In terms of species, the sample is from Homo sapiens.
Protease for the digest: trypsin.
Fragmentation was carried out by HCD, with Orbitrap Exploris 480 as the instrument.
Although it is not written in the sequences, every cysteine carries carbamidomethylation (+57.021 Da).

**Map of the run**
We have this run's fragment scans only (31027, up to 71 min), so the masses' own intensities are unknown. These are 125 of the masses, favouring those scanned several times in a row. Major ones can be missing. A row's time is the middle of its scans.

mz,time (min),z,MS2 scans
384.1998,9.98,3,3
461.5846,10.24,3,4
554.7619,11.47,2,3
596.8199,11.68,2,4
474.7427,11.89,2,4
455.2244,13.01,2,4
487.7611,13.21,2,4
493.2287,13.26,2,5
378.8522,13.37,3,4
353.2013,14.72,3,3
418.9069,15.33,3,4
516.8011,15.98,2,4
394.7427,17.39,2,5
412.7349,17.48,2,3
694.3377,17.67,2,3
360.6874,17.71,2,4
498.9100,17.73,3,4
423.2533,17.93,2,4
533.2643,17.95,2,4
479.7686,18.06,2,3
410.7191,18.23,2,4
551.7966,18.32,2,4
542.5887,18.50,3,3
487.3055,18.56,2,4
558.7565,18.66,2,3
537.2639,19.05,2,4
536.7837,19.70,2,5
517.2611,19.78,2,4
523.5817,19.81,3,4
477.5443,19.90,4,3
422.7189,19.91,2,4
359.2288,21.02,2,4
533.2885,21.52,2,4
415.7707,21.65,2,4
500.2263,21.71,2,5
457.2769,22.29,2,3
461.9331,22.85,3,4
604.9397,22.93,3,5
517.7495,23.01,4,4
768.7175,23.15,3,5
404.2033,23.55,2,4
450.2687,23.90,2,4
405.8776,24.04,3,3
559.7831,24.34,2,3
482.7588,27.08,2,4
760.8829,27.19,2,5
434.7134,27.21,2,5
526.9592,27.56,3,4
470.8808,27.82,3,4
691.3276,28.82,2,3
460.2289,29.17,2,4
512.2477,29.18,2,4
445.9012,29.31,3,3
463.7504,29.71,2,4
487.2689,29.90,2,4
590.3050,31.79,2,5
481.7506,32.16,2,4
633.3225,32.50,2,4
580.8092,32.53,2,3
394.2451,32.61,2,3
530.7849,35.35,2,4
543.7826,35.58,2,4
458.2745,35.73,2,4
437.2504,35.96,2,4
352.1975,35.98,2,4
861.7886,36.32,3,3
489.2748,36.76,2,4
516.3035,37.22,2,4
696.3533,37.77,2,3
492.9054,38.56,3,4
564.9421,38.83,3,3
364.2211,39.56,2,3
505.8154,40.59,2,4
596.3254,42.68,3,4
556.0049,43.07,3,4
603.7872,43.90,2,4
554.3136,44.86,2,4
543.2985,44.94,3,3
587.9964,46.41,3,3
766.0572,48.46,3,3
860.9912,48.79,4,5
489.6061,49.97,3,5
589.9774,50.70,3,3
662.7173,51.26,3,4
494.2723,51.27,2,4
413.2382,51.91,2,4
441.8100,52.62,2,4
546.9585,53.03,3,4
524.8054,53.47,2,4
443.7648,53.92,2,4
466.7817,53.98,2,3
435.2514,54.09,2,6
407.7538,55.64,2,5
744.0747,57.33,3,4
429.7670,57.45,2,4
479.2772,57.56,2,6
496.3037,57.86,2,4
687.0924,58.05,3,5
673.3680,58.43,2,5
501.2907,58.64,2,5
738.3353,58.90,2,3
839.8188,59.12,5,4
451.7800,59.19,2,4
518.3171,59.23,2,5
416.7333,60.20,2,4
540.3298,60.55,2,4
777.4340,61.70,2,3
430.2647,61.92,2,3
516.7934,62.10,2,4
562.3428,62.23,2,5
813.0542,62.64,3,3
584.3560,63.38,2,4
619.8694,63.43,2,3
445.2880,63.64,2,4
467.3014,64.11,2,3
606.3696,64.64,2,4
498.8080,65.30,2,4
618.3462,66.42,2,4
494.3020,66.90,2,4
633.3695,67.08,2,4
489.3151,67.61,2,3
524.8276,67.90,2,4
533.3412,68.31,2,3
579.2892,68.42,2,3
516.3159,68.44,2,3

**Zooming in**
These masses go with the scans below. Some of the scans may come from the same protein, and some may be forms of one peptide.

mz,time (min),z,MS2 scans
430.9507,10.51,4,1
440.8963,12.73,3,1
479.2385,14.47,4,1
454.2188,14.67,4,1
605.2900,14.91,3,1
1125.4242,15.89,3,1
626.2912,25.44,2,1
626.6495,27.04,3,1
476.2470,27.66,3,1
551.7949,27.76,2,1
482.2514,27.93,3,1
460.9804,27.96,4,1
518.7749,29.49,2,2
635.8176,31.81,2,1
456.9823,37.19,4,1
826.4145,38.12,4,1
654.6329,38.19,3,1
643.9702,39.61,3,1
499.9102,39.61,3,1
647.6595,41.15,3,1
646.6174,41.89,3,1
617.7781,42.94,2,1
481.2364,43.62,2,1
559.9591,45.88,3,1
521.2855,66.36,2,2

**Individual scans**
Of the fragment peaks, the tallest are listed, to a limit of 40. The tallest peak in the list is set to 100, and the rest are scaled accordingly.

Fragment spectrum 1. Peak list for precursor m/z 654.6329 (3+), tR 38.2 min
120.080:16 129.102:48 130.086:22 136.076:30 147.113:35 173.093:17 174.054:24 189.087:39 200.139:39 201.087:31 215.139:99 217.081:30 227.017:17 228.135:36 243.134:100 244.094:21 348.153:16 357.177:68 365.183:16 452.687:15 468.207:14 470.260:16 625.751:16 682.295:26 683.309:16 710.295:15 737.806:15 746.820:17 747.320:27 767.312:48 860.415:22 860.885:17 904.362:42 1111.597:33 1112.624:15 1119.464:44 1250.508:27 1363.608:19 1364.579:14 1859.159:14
Best hit: IENLELMSQHGCNAW[+31.9898]K
Conf.: highly likely
Runners-up: n/a
Protein: Pre-mRNA-splicing factor SPF27 (BCAS2, O75934)
Peaks accounted for:
- b2, 243.13
- a2, 215.14
- b3, 357.18
- y6, 767.31
- y1-H2O, 129.10
- y9, 1119.46
- y7, 904.36
- internal NL-CO, 200.14
- internal NL, 228.14
- y1, 147.11
- y12²⁺+i, 747.32
- y10, 1250.51
- y11²⁺, 682.30
- y1-NH3, 130.09
- internal EN, 244.09
- y11, 1363.61
- y12²⁺, 746.82
- b4, 470.26
- y10²⁺, 625.75
- y2-NH3, 348.15
- y2, 365.18
- y5, 710.30
- y12-H2O²⁺, 737.81
- y7²⁺, 452.69

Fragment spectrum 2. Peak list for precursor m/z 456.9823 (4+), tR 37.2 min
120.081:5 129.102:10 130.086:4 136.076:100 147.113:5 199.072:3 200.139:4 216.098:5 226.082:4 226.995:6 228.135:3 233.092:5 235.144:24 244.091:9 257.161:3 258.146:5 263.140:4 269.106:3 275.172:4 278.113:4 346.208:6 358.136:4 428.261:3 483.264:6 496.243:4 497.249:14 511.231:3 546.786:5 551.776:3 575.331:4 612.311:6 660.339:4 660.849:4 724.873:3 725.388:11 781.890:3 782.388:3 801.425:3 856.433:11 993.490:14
Best hit: VYNENLVHMIEHAQK
Conf.: almost certain
Runners-up: n/a
Protein: Pre-mRNA-splicing factor SPF27 (BCAS2, O75934)
Peaks accounted for:
- imm. Y, 136.08
- a2, 235.14
- y8²⁺, 497.25
- y8, 993.49
- y7, 856.43
- y6, 725.39
- y1-H2O, 129.10
- internal NE, 244.09
- y5, 612.31
- y3, 346.21
- y4, 483.26
- y1, 147.11
- y9²⁺, 546.79
- internal NE-CO, 216.10
- y2-NH3, 258.15
- internal NEN, 358.14
- y2, 275.17
- b2, 263.14
- internal NL-CO, 200.14
- internal NE-H2O, 226.08
- y1-NH3, 130.09
- internal YN, 278.11
- y11²⁺, 660.34
- y13²⁺+i, 782.39
- internal HMIE, 511.23
- y2-H2O, 257.16
- internal NL, 228.14
- y13²⁺, 781.89
- y12²⁺, 724.87
- internal HM, 269.11

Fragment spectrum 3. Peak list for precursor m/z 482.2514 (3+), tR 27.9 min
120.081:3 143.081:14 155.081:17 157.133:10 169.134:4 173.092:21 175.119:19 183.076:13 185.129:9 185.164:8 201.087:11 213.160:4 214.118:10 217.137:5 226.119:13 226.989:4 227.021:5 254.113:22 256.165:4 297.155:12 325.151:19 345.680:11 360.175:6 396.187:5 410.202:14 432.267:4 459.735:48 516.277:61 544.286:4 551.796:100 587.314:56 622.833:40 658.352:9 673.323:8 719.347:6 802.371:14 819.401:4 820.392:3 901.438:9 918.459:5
Best hit: EAAAALVEEETRR
Conf.: almost certain
Runners-up: n/a
Protein: Pre-mRNA-splicing factor SPF27 (BCAS2, O75934)
Peaks accounted for:
- y9²⁺, 551.80
- y8²⁺, 516.28
- y10²⁺, 587.31
- y7²⁺, 459.74
- y11²⁺, 622.83
- b3-H2O, 254.11
- a2, 173.09
- b4-H2O, 325.15
- y1, 175.12
- y6²⁺, 410.20
- y6-NH3, 802.37
- internal AA, 143.08
- b2-H2O, 183.08
- y5²⁺, 345.68
- b2, 201.09
- internal AAA, 214.12
- internal AL-CO, 157.13
- y7-NH3, 901.44
- internal AL, 185.13
- y12²⁺, 658.35
- internal LV-CO, 185.16
- y5-NH3, 673.32
- b5-H2O, 396.19
- y7, 918.46
- y6, 819.40
- internal AAL, 256.17
- y3, 432.27
- y4-NH3, 544.29
- internal LV, 213.16

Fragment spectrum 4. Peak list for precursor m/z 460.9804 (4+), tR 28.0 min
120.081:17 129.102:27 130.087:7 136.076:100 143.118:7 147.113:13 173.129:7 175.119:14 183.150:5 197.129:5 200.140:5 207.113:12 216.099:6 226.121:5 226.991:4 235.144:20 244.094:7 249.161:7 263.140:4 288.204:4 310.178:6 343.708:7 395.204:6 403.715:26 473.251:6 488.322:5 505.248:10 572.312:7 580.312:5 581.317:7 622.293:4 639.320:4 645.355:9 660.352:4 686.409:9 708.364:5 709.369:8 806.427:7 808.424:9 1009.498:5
Relative to scan 2, the neutral mass is about 15.99 Da heavier. Shared peaks include that scan's b2 and y1. Shifted by that mass, divided by the ion's charge: scan 2's y8 to 1009.50, y8²⁺ to 505.25.
Best hit: VYNENLVHM[+15.9949]IEHAQK
Conf.: about even
Runners-up: n/a
Protein: Pre-mRNA-splicing factor SPF27 (BCAS2, O75934), if the peptide is right
Peaks accounted for:
- imm. Y, 136.08
- y1-H2O, 129.10
- a2, 235.14
- y1, 147.11
- y8²⁺, 505.25
- y1-NH3, 130.09
- y8-CH4SO²⁺, 473.25
- y6-NH3, 708.36
- y8, 1009.50
- b2, 263.14

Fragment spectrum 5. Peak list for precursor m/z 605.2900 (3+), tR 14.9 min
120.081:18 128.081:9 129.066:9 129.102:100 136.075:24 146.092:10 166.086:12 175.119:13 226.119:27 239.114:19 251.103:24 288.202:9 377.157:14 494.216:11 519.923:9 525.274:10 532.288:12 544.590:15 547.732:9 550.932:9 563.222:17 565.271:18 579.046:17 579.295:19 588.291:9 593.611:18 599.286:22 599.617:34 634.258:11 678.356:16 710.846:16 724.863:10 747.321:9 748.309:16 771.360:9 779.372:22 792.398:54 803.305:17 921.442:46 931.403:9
Best hit: QQHGEANKENIRQDF
Conf.: almost certain
Runners-up: n/a
Protein: Pre-mRNA-splicing factor SPF27 (BCAS2, O75934)
Peaks accounted for:
- y6, 792.40
- y7, 921.44
- prec-NH3³⁺, 599.62
- y13²⁺, 779.37
- prec-H2O³⁺, 599.29
- b2-H2O, 239.11
- y4, 565.27
- imm. F, 120.08
- b5-NH3, 563.22
- y5, 678.36
- y12²⁺, 710.85
- b3-NH3, 377.16
- y1, 166.09
- b6-NH3, 634.26
- y8²⁺, 525.27
- b7-H2O, 747.32

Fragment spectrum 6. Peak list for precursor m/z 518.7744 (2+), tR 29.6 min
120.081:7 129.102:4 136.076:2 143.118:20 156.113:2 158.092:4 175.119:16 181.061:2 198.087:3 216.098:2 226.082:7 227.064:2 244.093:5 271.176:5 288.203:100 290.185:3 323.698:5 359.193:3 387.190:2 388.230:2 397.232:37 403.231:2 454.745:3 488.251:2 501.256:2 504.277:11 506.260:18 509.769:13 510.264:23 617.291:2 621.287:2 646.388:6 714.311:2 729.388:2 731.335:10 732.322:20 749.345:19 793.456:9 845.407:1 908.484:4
Best hit: QEFKTDLR
Conf.: almost certain
Runners-up: n/a
Protein: Histone H3-7 (H3-7, Q5TEC6)
Peaks accounted for:
- y2, 288.20
- prec-NH3²⁺, 510.26
- b6-NH3, 732.32
- b6, 749.35
- internal EFKT, 506.26
- y1, 175.12
- prec-H2O²⁺, 509.77
- y4, 504.28
- b6-H2O, 731.34
- imm. F, 120.08
- y2-NH3, 271.18
- y1-NH3, 158.09
- y7, 908.48
- y7²⁺, 454.75
- y3, 403.23
- b5-NH3, 617.29
- b7-NH3, 845.41

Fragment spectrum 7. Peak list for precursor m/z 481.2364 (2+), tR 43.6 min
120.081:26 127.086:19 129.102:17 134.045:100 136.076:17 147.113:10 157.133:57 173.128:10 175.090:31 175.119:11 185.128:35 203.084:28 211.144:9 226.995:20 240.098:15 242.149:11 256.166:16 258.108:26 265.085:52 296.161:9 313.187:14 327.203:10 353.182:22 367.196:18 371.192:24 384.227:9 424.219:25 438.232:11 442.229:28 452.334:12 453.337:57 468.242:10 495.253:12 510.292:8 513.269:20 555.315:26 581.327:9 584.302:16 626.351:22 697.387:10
Best hit: AIEQLAAMD
Conf.: almost certain
Runners-up: n/a
Protein: Baculoviral IAP repeat-containing protein 5 (BIRC5, O15392)
Peaks accounted for:
- y1, 134.05
- a2, 157.13
- y2, 265.09
- b2, 185.13
- internal AM-CO, 175.09
- internal AM, 203.08
- b4, 442.23
- internal EQ, 258.11
- b5, 555.32
- b4-H2O, 424.22
- internal IEQ, 371.19
- b6, 626.35
- internal IEQ-H2O, 353.18
- internal LAA, 256.17
- internal EQ-H2O, 240.10
- internal QLA, 313.19
- internal QL, 242.15
- b7, 697.39
- b3-H2O, 296.16
- internal QLAA, 384.23

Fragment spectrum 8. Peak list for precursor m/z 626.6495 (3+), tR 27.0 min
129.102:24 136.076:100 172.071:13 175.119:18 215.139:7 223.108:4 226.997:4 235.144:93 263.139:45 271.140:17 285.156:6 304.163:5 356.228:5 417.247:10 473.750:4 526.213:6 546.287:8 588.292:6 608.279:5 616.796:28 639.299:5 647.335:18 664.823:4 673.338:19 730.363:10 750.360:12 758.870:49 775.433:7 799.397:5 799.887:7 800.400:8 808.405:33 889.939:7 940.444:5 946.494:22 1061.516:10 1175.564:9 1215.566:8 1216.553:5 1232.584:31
Best hit: no confident match

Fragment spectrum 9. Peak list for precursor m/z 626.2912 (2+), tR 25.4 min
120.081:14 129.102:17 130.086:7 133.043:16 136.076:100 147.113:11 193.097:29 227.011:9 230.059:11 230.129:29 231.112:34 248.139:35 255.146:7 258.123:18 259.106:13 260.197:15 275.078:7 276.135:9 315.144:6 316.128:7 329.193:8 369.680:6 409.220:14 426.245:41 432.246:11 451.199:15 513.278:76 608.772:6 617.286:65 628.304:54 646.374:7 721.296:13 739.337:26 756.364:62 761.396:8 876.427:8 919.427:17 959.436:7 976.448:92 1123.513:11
Best hit: QFGYQDSPGPR
Conf.: almost certain
Runners-up: n/a
Protein: Zinc finger protein 24 (ZNF24, P17028)
Peaks accounted for:
- imm. Y, 136.08
- y9, 976.45
- y5, 513.28
- prec-H2O²⁺, 617.29
- y7, 756.36
- y6, 628.30
- y4, 426.25
- a2, 248.14
- y7-NH3, 739.34
- b2-H2O, 258.12
- y8, 919.43
- y4-NH3, 409.22
- imm. F, 120.08
- b6-H2O, 721.30
- b2-NH3, 259.11
- y10, 1123.51
- b2, 276.14
- y3, 329.19
- b3-NH3, 316.13
- y2-NH3, 255.15
- b3-H2O, 315.14
- y7-H2O²⁺, 369.68

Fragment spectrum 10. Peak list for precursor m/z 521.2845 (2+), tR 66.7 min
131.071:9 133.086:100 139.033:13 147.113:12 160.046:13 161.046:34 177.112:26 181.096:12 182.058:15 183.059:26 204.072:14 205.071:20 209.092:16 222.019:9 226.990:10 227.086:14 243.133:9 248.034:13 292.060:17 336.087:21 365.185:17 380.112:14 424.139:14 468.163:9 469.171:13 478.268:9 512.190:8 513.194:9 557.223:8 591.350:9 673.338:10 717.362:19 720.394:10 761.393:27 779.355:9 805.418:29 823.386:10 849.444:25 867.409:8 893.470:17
Best hit: [-17.0265]-QPIELLSMK
Conf.: highly likely
Runners-up: n/a
Protein: Pre-mRNA-splicing factor SPF27 (BCAS2, O75934)
Peaks accounted for:
- y3, 365.19
- b2, 209.09
- a2, 181.10
- y1, 147.11
- y6, 720.39
- y4, 478.27
- y5, 591.35

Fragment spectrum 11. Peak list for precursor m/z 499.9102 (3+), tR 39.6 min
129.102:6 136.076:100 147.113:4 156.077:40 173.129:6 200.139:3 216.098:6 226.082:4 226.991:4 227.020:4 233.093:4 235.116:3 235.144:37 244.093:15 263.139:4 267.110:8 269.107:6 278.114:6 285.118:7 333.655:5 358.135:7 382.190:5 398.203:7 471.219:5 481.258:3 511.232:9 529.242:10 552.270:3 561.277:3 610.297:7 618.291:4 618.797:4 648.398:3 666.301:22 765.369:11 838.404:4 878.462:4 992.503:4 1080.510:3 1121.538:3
Compared with scan 2, this peptide measures about 327.19 Da lighter. Recurring here: that scan's b2. Shifted by that mass: that scan's y4 to 156.08 (y1 here), y5 to 285.12 (y2 here), y6 to 398.20 (y3 here), y7 to 529.24 (y4 here), y8 to 666.30 (y5 here).
Best hit: VYNENLVHMIEH
Conf.: almost certain
Runners-up: n/a
Protein: Pre-mRNA-splicing factor SPF27 (BCAS2, O75934)
Peaks accounted for:
- imm. Y, 136.08
- y1, 156.08
- a2, 235.14
- y5, 666.30
- internal NE, 244.09
- y6, 765.37
- y4, 529.24
- y4-H2O, 511.23
- y2-H2O, 267.11
- internal NEN, 358.14
- y2, 285.12
- y3, 398.20
- internal NE-CO, 216.10
- internal HM, 269.11
- internal YN, 278.11
- internal HMI, 382.19
- y5²⁺, 333.66
- internal NENL, 471.22
- b2, 263.14
- y10²⁺+i, 618.80
- y8, 992.50
- y10²⁺, 618.29
- y7, 878.46
- internal NE-H2O, 226.08
- y9, 1121.54
- y9-H2O²⁺, 552.27
- internal LVHM, 481.26
- y9²⁺, 561.28

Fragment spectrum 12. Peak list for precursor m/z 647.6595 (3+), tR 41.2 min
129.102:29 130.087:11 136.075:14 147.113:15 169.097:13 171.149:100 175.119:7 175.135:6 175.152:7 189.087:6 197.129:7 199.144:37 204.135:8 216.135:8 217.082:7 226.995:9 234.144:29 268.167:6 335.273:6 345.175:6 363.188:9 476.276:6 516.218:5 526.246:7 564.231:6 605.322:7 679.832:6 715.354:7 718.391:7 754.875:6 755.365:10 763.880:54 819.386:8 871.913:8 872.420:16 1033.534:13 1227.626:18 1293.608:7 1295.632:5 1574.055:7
Best hit: VVSEPAMGHSDLLELESK
Conf.: almost certain
Runners-up: n/a
Protein: Intraflagellar transport protein 81 homolog (IFT81, Q8WYA0)
Peaks accounted for:
- a2, 171.15
- y14²⁺, 763.88
- b2, 199.14
- y2, 234.14
- y1-H2O, 129.10
- y11, 1227.63
- y16²⁺+i, 872.42
- y1, 147.11
- internal PA, 169.10
- y9, 1033.53
- y1-NH3, 130.09
- y14-NH3²⁺, 755.37
- y3, 363.19
- y16²⁺, 871.91
- y15-H2O²⁺, 819.39
- y2-H2O, 216.14
- y5, 605.32
- internal SE, 217.08
- y13²⁺, 715.35
- y6, 718.39
- y12²⁺, 679.83
- internal SE-CO, 189.09
- y3-H2O, 345.18
- b3-H2O, 268.17
- y14-H2O²⁺, 754.88
- y4, 476.28

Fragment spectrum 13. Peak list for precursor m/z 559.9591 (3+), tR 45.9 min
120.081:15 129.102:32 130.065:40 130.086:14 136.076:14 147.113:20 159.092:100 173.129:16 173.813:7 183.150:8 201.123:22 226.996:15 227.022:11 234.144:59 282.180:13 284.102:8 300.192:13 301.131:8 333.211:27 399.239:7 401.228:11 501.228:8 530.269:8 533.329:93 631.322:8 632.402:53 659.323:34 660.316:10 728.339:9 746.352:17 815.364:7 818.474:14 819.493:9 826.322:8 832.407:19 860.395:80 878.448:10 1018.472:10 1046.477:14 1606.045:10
Best hit: LREMESNWVSLVSK
Conf.: almost certain
Runners-up: n/a
Protein: Pre-mRNA-splicing factor SPF27 (BCAS2, O75934)
Peaks accounted for:
- imm. W, 159.09
- y5, 533.33
- b7, 860.40
- y2, 234.14
- y6, 632.40
- b5, 659.32
- y1-H2O, 129.10
- y3, 333.21
- internal SL, 201.12
- y1, 147.11
- b6, 746.35
- internal SL-CO, 173.13
- y7, 818.47
- b8, 1046.48
- y1-NH3, 130.09
- internal VSL, 300.19
- internal VSL-H2O, 282.18
- y7-NH3²⁺, 401.23
- b6-H2O, 728.34
- b4, 530.27
- internal NW, 301.13
- y11-H2O²⁺, 631.32
- b3, 399.24

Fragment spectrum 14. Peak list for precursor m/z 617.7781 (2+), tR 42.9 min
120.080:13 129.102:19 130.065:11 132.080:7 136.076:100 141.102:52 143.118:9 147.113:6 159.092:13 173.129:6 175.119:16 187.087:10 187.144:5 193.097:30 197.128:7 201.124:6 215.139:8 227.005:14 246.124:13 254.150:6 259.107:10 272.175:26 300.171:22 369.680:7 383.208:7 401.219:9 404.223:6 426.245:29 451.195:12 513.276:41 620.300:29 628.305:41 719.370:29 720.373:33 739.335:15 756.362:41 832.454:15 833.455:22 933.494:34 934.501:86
Compared with scan 9, the neutral mass is about 17.03 Da lighter. Recurring here: that scan's y4, y5, y6 and y7. Shifted by that mass: scan 9's b2 to 259.11.
Best hit: [-17.0265]-QFGYQDSPGPR
Conf.: almost certain
Runners-up: n/a
Protein: Zinc finger protein 24 (ZNF24, P17028)
Peaks accounted for:
- imm. Y, 136.08
- y5, 513.28
- y6, 628.31
- y7, 756.36
- y4, 426.25
- y2, 272.18
- y1, 175.12
- y7-NH3, 739.34
- imm. F, 120.08
- b2, 259.11
- y7-H2O²⁺, 369.68
Likely also present: LWTLVSEQTR (2+), giving b2 300.17, b3 401.22, y3 404.22, y5 620.30, y6 719.37, y7 832.45, y8 933.49

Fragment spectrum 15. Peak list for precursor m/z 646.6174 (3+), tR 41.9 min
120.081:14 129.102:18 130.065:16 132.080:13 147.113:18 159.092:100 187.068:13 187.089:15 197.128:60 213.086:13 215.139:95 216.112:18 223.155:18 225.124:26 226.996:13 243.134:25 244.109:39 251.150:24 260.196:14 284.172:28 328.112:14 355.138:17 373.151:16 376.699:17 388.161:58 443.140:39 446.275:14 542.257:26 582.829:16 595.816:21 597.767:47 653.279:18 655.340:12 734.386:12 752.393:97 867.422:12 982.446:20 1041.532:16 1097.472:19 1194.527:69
Best hit: ELEGWEPDDDPIEEHK
Conf.: almost certain
Runners-up: n/a
Protein: Baculoviral IAP repeat-containing protein 5 (BIRC5, O15392)
Peaks accounted for:
- imm. W, 159.09
- y6, 752.39
- a2, 215.14
- y10, 1194.53
- y10²⁺, 597.77
- internal GW, 244.11
- internal PDDD, 443.14
- y2, 284.17
- b2-H2O, 225.12
- y4, 542.26
- b2, 243.13
- y8, 982.45
- y9, 1097.47
- internal GW-CO, 216.11
- y1, 147.11
- y11-H2O²⁺, 653.28
- y1-H2O, 129.10
- internal EGW-H2O, 355.14
- y6²⁺, 376.70
- internal EGW, 373.15
- internal PDD, 328.11
- internal PD, 213.09
- y6-H2O, 734.39
- y7, 867.42
- y5, 655.34

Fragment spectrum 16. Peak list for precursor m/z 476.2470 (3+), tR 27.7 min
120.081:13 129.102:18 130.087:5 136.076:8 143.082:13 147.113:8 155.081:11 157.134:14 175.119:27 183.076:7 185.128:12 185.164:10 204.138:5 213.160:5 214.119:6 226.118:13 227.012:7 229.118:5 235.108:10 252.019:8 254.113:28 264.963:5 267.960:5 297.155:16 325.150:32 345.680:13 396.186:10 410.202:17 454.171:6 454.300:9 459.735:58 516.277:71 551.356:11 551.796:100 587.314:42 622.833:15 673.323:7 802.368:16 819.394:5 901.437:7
Relative to scan 3, the neutral mass is about 18.01 Da lighter. Shared peaks include scan 3's y5²⁺, y6, y6²⁺, y7²⁺, y8²⁺, y9²⁺, y10²⁺ and y11²⁺. Moved by the same mass: that scan's b2 to 183.08.
Best hit: [-18.0106]-EAAAALVEEETRR
Conf.: more likely than not
Runners-up: n/a
Protein: Pre-mRNA-splicing factor SPF27 (BCAS2, O75934), if the peptide is right
Peaks accounted for:
- y9²⁺, 551.80
- y8²⁺, 516.28
- y7²⁺, 459.74
- y10²⁺, 587.31
- b4, 325.15
- b3, 254.11
- y1, 175.12
- y6²⁺, 410.20
- y6-NH3, 802.37
- a4, 297.16
- y11²⁺, 622.83
- internal AL-CO, 157.13
- a3, 226.12
- y5²⁺, 345.68
- internal AA, 143.08
- internal AL, 185.13
- a2, 155.08
- b5, 396.19
- internal LV-CO, 185.16
- y7-NH3, 901.44
- b2, 183.08
- y5-NH3, 673.32
- internal AAA, 214.12
- internal LV, 213.16
- internal VE, 229.12
- y6, 819.39

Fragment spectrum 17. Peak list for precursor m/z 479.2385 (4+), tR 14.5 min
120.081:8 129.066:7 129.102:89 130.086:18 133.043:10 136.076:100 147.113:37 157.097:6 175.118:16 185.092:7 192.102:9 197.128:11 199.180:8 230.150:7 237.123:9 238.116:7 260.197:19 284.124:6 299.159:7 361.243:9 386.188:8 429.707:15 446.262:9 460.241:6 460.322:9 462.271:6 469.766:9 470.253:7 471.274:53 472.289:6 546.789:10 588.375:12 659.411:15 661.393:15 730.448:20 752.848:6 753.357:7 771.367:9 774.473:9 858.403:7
Best hit: YTKQDGECGTLSKGELK
Conf.: highly likely
Runners-up: n/a
Protein: Filaggrin-2 (FLG2, Q5D862)
Peaks accounted for:
- imm. Y, 136.08
- y1-H2O, 129.10
- y1, 147.11
- y2, 260.20
- y1-NH3, 130.09
- y6, 661.39
- y10²⁺, 546.79
- imm. C(cam), 133.04
- y7, 774.47
- y4, 446.26
- a2, 237.12
- y14-NH3²⁺, 752.85

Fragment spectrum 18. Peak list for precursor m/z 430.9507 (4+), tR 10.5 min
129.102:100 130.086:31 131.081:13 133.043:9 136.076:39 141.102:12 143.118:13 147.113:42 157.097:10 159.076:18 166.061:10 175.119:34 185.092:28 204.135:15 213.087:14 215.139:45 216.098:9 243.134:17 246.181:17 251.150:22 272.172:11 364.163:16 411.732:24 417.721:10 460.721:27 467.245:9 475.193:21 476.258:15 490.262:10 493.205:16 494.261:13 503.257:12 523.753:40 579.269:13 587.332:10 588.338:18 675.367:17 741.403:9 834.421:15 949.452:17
Best hit: IHSGEKPYGCVECGK
Conf.: highly likely
Runners-up: n/a
Protein: Zinc finger protein 24 (ZNF24, P17028)
Peaks accounted for:
- y1-H2O, 129.10
- y1, 147.11
- imm. Y, 136.08
- y1-NH3, 130.09
- b2, 251.15
- y4-H2O, 475.19
- y4, 493.21
- y3, 364.16
- y2, 204.14
- imm. C(cam), 133.04

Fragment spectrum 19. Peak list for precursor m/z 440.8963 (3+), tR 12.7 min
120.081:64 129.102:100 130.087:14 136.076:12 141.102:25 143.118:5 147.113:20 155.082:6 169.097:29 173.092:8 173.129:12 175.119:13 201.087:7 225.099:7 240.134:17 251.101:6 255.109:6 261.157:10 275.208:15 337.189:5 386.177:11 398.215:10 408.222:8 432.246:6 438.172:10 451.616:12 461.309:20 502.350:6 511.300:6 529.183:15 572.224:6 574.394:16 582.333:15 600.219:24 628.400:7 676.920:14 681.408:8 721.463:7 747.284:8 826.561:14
Best hit: HSSGCAFLSVKK
Conf.: almost certain
Runners-up: n/a
Protein: Baculoviral IAP repeat-containing protein 5 (BIRC5, O15392)
Peaks accounted for:
- y1-H2O, 129.10
- imm. F, 120.08
- b6, 600.22
- y1, 147.11
- y4, 461.31
- y5, 574.39
- b5, 529.18
- y2, 275.21
- y1-NH3, 130.09
- b7, 747.28
- y6, 721.46
- b2, 225.10
- a6, 572.22
- y9³⁺, 337.19

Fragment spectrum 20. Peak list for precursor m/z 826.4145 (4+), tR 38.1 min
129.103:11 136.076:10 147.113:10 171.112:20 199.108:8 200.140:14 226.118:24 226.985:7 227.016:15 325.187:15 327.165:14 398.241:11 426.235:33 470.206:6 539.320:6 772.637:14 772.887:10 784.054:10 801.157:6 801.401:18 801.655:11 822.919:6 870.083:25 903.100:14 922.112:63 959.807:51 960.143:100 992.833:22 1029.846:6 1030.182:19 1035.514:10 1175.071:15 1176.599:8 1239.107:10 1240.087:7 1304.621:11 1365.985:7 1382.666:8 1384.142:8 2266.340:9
Best hit: TPQVIGVMQSQNSSAGNRGPRPLEQVTCYK
Conf.: highly likely
Runners-up: n/a
Protein: Cleavage and polyadenylation specificity factor subunit 4 (CPSF4, O95639)
Peaks accounted for:
- y26³⁺+i, 960.14
- y25³⁺, 922.11
- y26³⁺, 959.81
- b4, 426.24
- y23³⁺, 870.08
- internal PQ, 226.12
- y27³⁺, 992.83
- a2, 171.11
- y29⁴⁺+i, 801.40
- internal PQV, 325.19
- y21²⁺, 1175.07
- y24³⁺, 903.10
- b3, 327.17
- y1-H2O, 129.10
- y29⁴⁺+2i, 801.66
- a4, 398.24
- y23²⁺, 1304.62
- y22²⁺, 1239.11
- imm. Y, 136.08
- y1, 147.11
- y28³⁺, 1035.51
- b2, 199.11
- y25²⁺, 1382.67
- y3, 470.21
- y29⁴⁺, 801.16
- b5, 539.32

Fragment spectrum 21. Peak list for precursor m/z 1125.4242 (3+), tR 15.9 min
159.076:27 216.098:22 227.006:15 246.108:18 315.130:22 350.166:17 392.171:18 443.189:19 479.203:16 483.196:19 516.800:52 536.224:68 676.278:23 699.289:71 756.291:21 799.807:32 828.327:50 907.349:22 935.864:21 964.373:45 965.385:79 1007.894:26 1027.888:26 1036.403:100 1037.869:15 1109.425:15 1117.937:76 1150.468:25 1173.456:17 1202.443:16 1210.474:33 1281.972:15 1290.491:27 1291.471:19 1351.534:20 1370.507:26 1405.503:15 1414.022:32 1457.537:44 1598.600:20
Best hit: TGSSQSSCCGQYGSGGSQSCSNGQHEYGSCGR
Conf.: almost certain
Runners-up: n/a
Protein: Filaggrin-2 (FLG2, Q5D862)
Peaks accounted for:
- y20²⁺, 1036.40
- y8, 965.39
- y21²⁺, 1117.94
- y6, 699.29
- y5, 536.22
- y7, 828.33
- y18²⁺, 964.37
- y27²⁺, 1457.54
- y23²⁺, 1210.47
- y14²⁺, 799.81
- y26²⁺, 1414.02
- y24²⁺, 1290.49
- b2, 159.08
- y20-NH3²⁺, 1027.89
- y25²⁺, 1370.51
- y19²⁺, 1007.89
- y10, 1150.47
- y12²⁺, 676.28
- b4-H2O, 315.13
- internal SQ, 216.10
- y16²⁺, 907.35
- y17²⁺, 935.86
- y13²⁺, 756.29
- y12, 1351.53
- y14, 1598.60
- b5-H2O, 443.19
- y8²⁺, 483.20
- b3, 246.11
- y3, 392.17
- y22-NH3²⁺, 1173.46
- y4, 479.20
- y24-NH3²⁺, 1281.97
- y26-NH3²⁺, 1405.50
- y21-NH3²⁺, 1109.43

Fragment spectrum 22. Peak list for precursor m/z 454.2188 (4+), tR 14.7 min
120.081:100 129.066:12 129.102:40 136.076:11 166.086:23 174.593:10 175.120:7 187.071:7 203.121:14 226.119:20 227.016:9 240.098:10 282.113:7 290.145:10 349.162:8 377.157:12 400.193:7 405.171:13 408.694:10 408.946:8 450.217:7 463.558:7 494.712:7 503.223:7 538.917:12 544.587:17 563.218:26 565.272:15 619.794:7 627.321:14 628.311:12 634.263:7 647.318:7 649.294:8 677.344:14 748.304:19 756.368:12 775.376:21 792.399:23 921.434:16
Same neutral mass as scan 5, at another charge and at about the same time. Recurring here: scan 5's y1, y4, y6 and y7.
Best hit: QQHGEANKENIRQDF
Conf.: highly likely
Runners-up: n/a
Protein: Pre-mRNA-splicing factor SPF27 (BCAS2, O75934)
Peaks accounted for:
- imm. F, 120.08
- b5-NH3, 563.22
- y1, 166.09
- y6, 792.40
- y6-NH3, 775.38
- b7-NH3, 748.30
- y7, 921.43
- y4, 565.27
- b3-NH3, 377.16
- b2-NH3, 240.10
- b9-NH3²⁺, 503.22
- internal RQD, 400.19
- b6-NH3, 634.26
- internal GE, 187.07
- b5-NH3²⁺, 282.11

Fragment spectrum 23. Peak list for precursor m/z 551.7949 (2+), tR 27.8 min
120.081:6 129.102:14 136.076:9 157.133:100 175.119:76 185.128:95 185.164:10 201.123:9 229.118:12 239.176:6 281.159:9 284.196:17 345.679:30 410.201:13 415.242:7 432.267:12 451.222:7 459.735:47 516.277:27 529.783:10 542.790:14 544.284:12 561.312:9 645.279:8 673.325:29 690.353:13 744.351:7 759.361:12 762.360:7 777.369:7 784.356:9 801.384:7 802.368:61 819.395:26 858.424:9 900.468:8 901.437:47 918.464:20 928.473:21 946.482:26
Compared with scan 3, this peptide measures about 342.16 Da lighter. The peaks in common include that scan's y1, y3, y5²⁺, y6, y6²⁺, y7, y7²⁺ and y8²⁺.
Best hit: ALVEEETRR
Conf.: almost certain
Runners-up: n/a
Protein: Pre-mRNA-splicing factor SPF27 (BCAS2, O75934)
Peaks accounted for:
- a2, 157.13
- b2, 185.13
- y1, 175.12
- y6-NH3, 802.37
- y7²⁺, 459.74
- y7-NH3, 901.44
- y5²⁺, 345.68
- y5-NH3, 673.33
- y8²⁺, 516.28
- y6, 819.40
- b8, 928.47
- y7, 918.46
- b3, 284.20
- prec-H2O²⁺, 542.79
- y5, 690.35
- y6²⁺, 410.20
- y4-NH3, 544.28
- y3, 432.27
- internal VE, 229.12
- y4²⁺, 281.16
- internal VE-CO, 201.12
- y4, 561.31
- y6-H2O, 801.38
- y7-NH3²⁺, 451.22
- y3-NH3, 415.24

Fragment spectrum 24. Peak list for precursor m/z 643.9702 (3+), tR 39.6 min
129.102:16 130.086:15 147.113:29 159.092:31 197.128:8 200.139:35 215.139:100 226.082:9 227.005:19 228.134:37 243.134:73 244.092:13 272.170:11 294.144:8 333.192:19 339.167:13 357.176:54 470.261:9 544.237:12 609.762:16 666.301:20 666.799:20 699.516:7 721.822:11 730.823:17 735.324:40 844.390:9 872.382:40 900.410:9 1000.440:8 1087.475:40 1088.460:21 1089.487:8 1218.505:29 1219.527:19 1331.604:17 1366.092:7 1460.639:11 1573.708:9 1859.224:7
Compared with scan 1, this peptide measures about 31.99 Da lighter. The peaks in common include scan 1's b2, b3, b4 and y1. Moved by the same mass: that scan's y2 to 333.19, y6 to 735.32, y7 to 872.38, y9 to 1087.48, y10 to 1218.51.
Best hit: IENLELMSQHGCNAWK
Conf.: almost certain
Runners-up: n/a
Protein: Pre-mRNA-splicing factor SPF27 (BCAS2, O75934)
Peaks accounted for:
- a2, 215.14
- b2, 243.13
- b3, 357.18
- y9, 1087.48
- y6, 735.32
- y7, 872.38
- internal NL, 228.13
- internal NL-CO, 200.14
- imm. W, 159.09
- y10, 1218.51
- y1, 147.11
- y11²⁺+i, 666.80
- y11²⁺, 666.30
- y2, 333.19
- y11, 1331.60
- y12²⁺, 730.82
- y10²⁺, 609.76
- y1-H2O, 129.10
- y1-NH3, 130.09
- internal EN, 244.09
- b3-H2O, 339.17
- y9²⁺, 544.24
- y12-H2O²⁺, 721.82
- y12, 1460.64
- internal EN-H2O, 226.08
- b4, 470.26
- y14²⁺, 844.39
- y13, 1573.71
- y8, 1000.44

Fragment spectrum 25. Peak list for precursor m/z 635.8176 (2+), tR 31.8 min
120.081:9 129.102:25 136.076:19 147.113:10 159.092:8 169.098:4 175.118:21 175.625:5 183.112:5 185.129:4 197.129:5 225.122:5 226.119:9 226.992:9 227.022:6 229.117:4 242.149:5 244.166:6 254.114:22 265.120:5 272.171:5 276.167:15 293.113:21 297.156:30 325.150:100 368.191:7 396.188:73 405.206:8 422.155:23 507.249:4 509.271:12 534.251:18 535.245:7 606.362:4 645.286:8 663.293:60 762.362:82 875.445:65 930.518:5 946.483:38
Best hit: [-18.0106]-EAAAALVEEETR
Conf.: more likely than not
Runners-up: n/a
Protein: Pre-mRNA-splicing factor SPF27 (BCAS2, O75934), if the peptide is right
Peaks accounted for:
- b4, 325.15
- y6, 762.36
- b5, 396.19
- y7, 875.45
- y5, 663.29
- y8, 946.48
- a4, 297.16
- b3, 254.11
- y1, 175.12
- y4, 534.25
- y2, 276.17
- b6, 509.27
- a3, 226.12
- y5-H2O, 645.29
- y3, 405.21
- a5, 368.19
- internal VE, 229.12
- internal AL, 185.13

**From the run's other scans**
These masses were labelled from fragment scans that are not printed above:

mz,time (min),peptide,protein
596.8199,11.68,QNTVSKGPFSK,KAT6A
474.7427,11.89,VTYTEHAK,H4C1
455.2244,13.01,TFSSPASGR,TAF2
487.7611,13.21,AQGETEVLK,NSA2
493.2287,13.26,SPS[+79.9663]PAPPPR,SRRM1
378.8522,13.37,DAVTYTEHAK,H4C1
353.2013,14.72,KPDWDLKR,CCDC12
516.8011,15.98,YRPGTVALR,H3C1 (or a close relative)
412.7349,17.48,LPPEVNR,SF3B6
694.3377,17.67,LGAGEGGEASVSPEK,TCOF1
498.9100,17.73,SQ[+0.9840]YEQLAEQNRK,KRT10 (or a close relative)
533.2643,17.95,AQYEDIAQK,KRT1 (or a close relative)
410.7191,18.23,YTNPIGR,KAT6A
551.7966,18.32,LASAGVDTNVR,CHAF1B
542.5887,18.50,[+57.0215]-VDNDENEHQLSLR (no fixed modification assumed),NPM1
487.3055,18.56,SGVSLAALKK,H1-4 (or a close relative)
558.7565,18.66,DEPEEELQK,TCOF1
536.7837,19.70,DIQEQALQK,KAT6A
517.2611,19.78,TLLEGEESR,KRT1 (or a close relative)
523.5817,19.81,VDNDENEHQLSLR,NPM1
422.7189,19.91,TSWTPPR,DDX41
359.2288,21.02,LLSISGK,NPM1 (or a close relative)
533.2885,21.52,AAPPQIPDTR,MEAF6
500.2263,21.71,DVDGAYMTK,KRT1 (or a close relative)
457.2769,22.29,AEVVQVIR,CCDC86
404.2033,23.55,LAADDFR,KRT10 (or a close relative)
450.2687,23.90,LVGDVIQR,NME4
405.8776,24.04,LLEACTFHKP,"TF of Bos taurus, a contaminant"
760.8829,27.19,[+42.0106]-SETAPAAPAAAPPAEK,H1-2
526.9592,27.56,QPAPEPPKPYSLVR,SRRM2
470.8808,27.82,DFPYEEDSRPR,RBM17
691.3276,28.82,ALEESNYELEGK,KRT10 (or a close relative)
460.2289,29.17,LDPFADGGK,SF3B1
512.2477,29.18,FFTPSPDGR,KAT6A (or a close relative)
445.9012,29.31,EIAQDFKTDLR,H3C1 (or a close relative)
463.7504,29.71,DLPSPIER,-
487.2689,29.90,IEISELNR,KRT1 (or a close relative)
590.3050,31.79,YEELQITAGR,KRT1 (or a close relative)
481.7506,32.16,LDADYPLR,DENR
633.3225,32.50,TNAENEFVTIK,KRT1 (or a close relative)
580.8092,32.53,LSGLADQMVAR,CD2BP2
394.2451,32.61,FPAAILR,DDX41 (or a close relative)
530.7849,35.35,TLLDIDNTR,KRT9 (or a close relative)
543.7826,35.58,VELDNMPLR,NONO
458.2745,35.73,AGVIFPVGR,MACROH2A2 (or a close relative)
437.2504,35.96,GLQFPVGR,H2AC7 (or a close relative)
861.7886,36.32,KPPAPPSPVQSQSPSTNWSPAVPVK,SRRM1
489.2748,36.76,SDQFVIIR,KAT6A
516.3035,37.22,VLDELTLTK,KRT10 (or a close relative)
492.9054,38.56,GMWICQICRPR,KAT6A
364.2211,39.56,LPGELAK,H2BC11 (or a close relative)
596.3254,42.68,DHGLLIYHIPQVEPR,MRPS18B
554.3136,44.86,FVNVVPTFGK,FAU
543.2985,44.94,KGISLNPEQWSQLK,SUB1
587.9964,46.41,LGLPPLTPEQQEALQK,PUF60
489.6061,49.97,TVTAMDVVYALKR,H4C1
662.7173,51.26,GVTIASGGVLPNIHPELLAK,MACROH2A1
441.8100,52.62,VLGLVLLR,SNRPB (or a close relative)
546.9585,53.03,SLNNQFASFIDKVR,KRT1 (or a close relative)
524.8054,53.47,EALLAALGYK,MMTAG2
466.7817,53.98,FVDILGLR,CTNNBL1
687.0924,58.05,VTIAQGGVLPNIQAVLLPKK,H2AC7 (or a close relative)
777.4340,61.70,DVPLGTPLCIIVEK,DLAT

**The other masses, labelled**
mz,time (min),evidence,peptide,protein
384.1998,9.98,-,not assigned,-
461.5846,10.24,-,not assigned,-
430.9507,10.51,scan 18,IHSGEKPYGCVECGK,ZNF24
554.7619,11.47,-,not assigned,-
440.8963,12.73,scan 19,HSSGCAFLSVKK,BIRC5
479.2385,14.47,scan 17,YTKQDGECGTLSKGELK,FLG2
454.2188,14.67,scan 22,QQHGEANKENIRQDF,BCAS2
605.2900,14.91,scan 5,QQHGEANKENIRQDF,BCAS2
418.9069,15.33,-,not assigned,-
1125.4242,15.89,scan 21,TGSSQSSCCGQYGSGGSQSCSNGQHEYGSCGR,FLG2
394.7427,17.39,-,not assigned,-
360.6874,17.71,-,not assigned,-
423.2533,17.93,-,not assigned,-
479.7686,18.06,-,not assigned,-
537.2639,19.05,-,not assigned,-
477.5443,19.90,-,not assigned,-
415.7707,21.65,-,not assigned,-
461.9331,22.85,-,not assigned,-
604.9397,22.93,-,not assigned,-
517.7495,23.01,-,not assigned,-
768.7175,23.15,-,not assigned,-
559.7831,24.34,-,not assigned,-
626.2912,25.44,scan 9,QFGYQDSPGPR,ZNF24
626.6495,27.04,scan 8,not assigned,-
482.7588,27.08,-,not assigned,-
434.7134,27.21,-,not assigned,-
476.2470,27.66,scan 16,[-18.0106]-EAAAALVEEETRR (uncertain),"BCAS2, if the peptide is right"
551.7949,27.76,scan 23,ALVEEETRR,BCAS2
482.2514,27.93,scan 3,EAAAALVEEETRR,BCAS2
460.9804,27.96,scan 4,VYNENLVHM[+15.9949]IEHAQK (uncertain),"BCAS2, if the peptide is right"
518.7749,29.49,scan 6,QEFKTDLR,H3-7
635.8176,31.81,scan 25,[-18.0106]-EAAAALVEEETR (uncertain),"BCAS2, if the peptide is right"
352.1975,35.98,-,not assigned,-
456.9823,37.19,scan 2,VYNENLVHMIEHAQK,BCAS2
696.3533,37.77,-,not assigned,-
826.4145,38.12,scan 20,TPQVIGVMQSQNSSAGNRGPRPLEQVTCYK,CPSF4
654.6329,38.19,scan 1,IENLELMSQHGCNAW[+31.9898]K,BCAS2
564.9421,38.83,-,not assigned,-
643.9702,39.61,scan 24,IENLELMSQHGCNAWK,BCAS2
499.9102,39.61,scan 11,VYNENLVHMIEH,BCAS2
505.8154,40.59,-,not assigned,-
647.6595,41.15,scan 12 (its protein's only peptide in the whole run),VVSEPAMGHSDLLELESK,IFT81 (rests on one peptide)
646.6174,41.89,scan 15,ELEGWEPDDDPIEEHK,BIRC5
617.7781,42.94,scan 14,[-17.0265]-QFGYQDSPGPR,ZNF24
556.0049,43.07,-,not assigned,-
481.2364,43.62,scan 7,AIEQLAAMD,BIRC5
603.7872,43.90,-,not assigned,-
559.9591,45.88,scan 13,LREMESNWVSLVSK,BCAS2
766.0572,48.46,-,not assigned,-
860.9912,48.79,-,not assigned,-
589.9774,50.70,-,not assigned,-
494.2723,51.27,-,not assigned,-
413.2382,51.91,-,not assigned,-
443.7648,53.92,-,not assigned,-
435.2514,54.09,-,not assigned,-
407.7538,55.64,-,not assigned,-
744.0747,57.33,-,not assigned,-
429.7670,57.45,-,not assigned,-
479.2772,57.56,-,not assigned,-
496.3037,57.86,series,"probably a PEG-type polymer or detergent, in a series with steps of C2H4O",-
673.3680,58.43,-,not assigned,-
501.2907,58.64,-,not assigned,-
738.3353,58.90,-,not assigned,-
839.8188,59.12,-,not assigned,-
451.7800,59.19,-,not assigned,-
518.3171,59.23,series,"probably a PEG-type polymer or detergent, in a series with steps of C2H4O",-
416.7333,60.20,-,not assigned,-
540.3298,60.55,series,"probably a PEG-type polymer or detergent, in a series with steps of C2H4O",-
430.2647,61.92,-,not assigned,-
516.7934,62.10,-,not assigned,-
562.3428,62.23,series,"probably a PEG-type polymer or detergent, in a series with steps of C2H4O",-
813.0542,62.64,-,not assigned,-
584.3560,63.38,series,"probably a PEG-type polymer or detergent, in a series with steps of C2H4O",-
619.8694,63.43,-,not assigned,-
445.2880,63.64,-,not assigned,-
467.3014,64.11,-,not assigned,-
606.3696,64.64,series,"probably a PEG-type polymer or detergent, in a series with steps of C2H4O",-
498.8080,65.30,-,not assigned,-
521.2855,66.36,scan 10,[-17.0265]-QPIELLSMK,BCAS2
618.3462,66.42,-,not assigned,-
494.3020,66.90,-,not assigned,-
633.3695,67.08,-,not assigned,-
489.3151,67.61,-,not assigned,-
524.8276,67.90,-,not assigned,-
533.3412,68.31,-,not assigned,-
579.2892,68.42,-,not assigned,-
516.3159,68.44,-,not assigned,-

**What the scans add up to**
- Scans 1, 2, 3, 5, 10, 11, 13, 22, 23 and 24: 8 peptides of Pre-mRNA-splicing factor SPF27 (BCAS2, O75934). These scans cover residues 30-42, 77-85, 121-151, 178-191 and 211-225 of its 225 residues. Scans 4, 16 and 25 may belong here too.
- Scans 7, 15 and 19: 3 peptides of Baculoviral IAP repeat-containing protein 5 (BIRC5, O15392). These scans cover residues 63-78, 80-91 and 134-142 of its 142 residues.
- Scans 9, 14 and 18: 2 peptides of Zinc finger protein 24 (ZNF24, P17028). These scans cover residues 57-67 and 272-286 of its 368 residues.
- Scans 17 and 21: 2 peptides of Filaggrin-2 (FLG2, Q5D862). These scans cover residues 18-34 and 372-403 of its 2391 residues.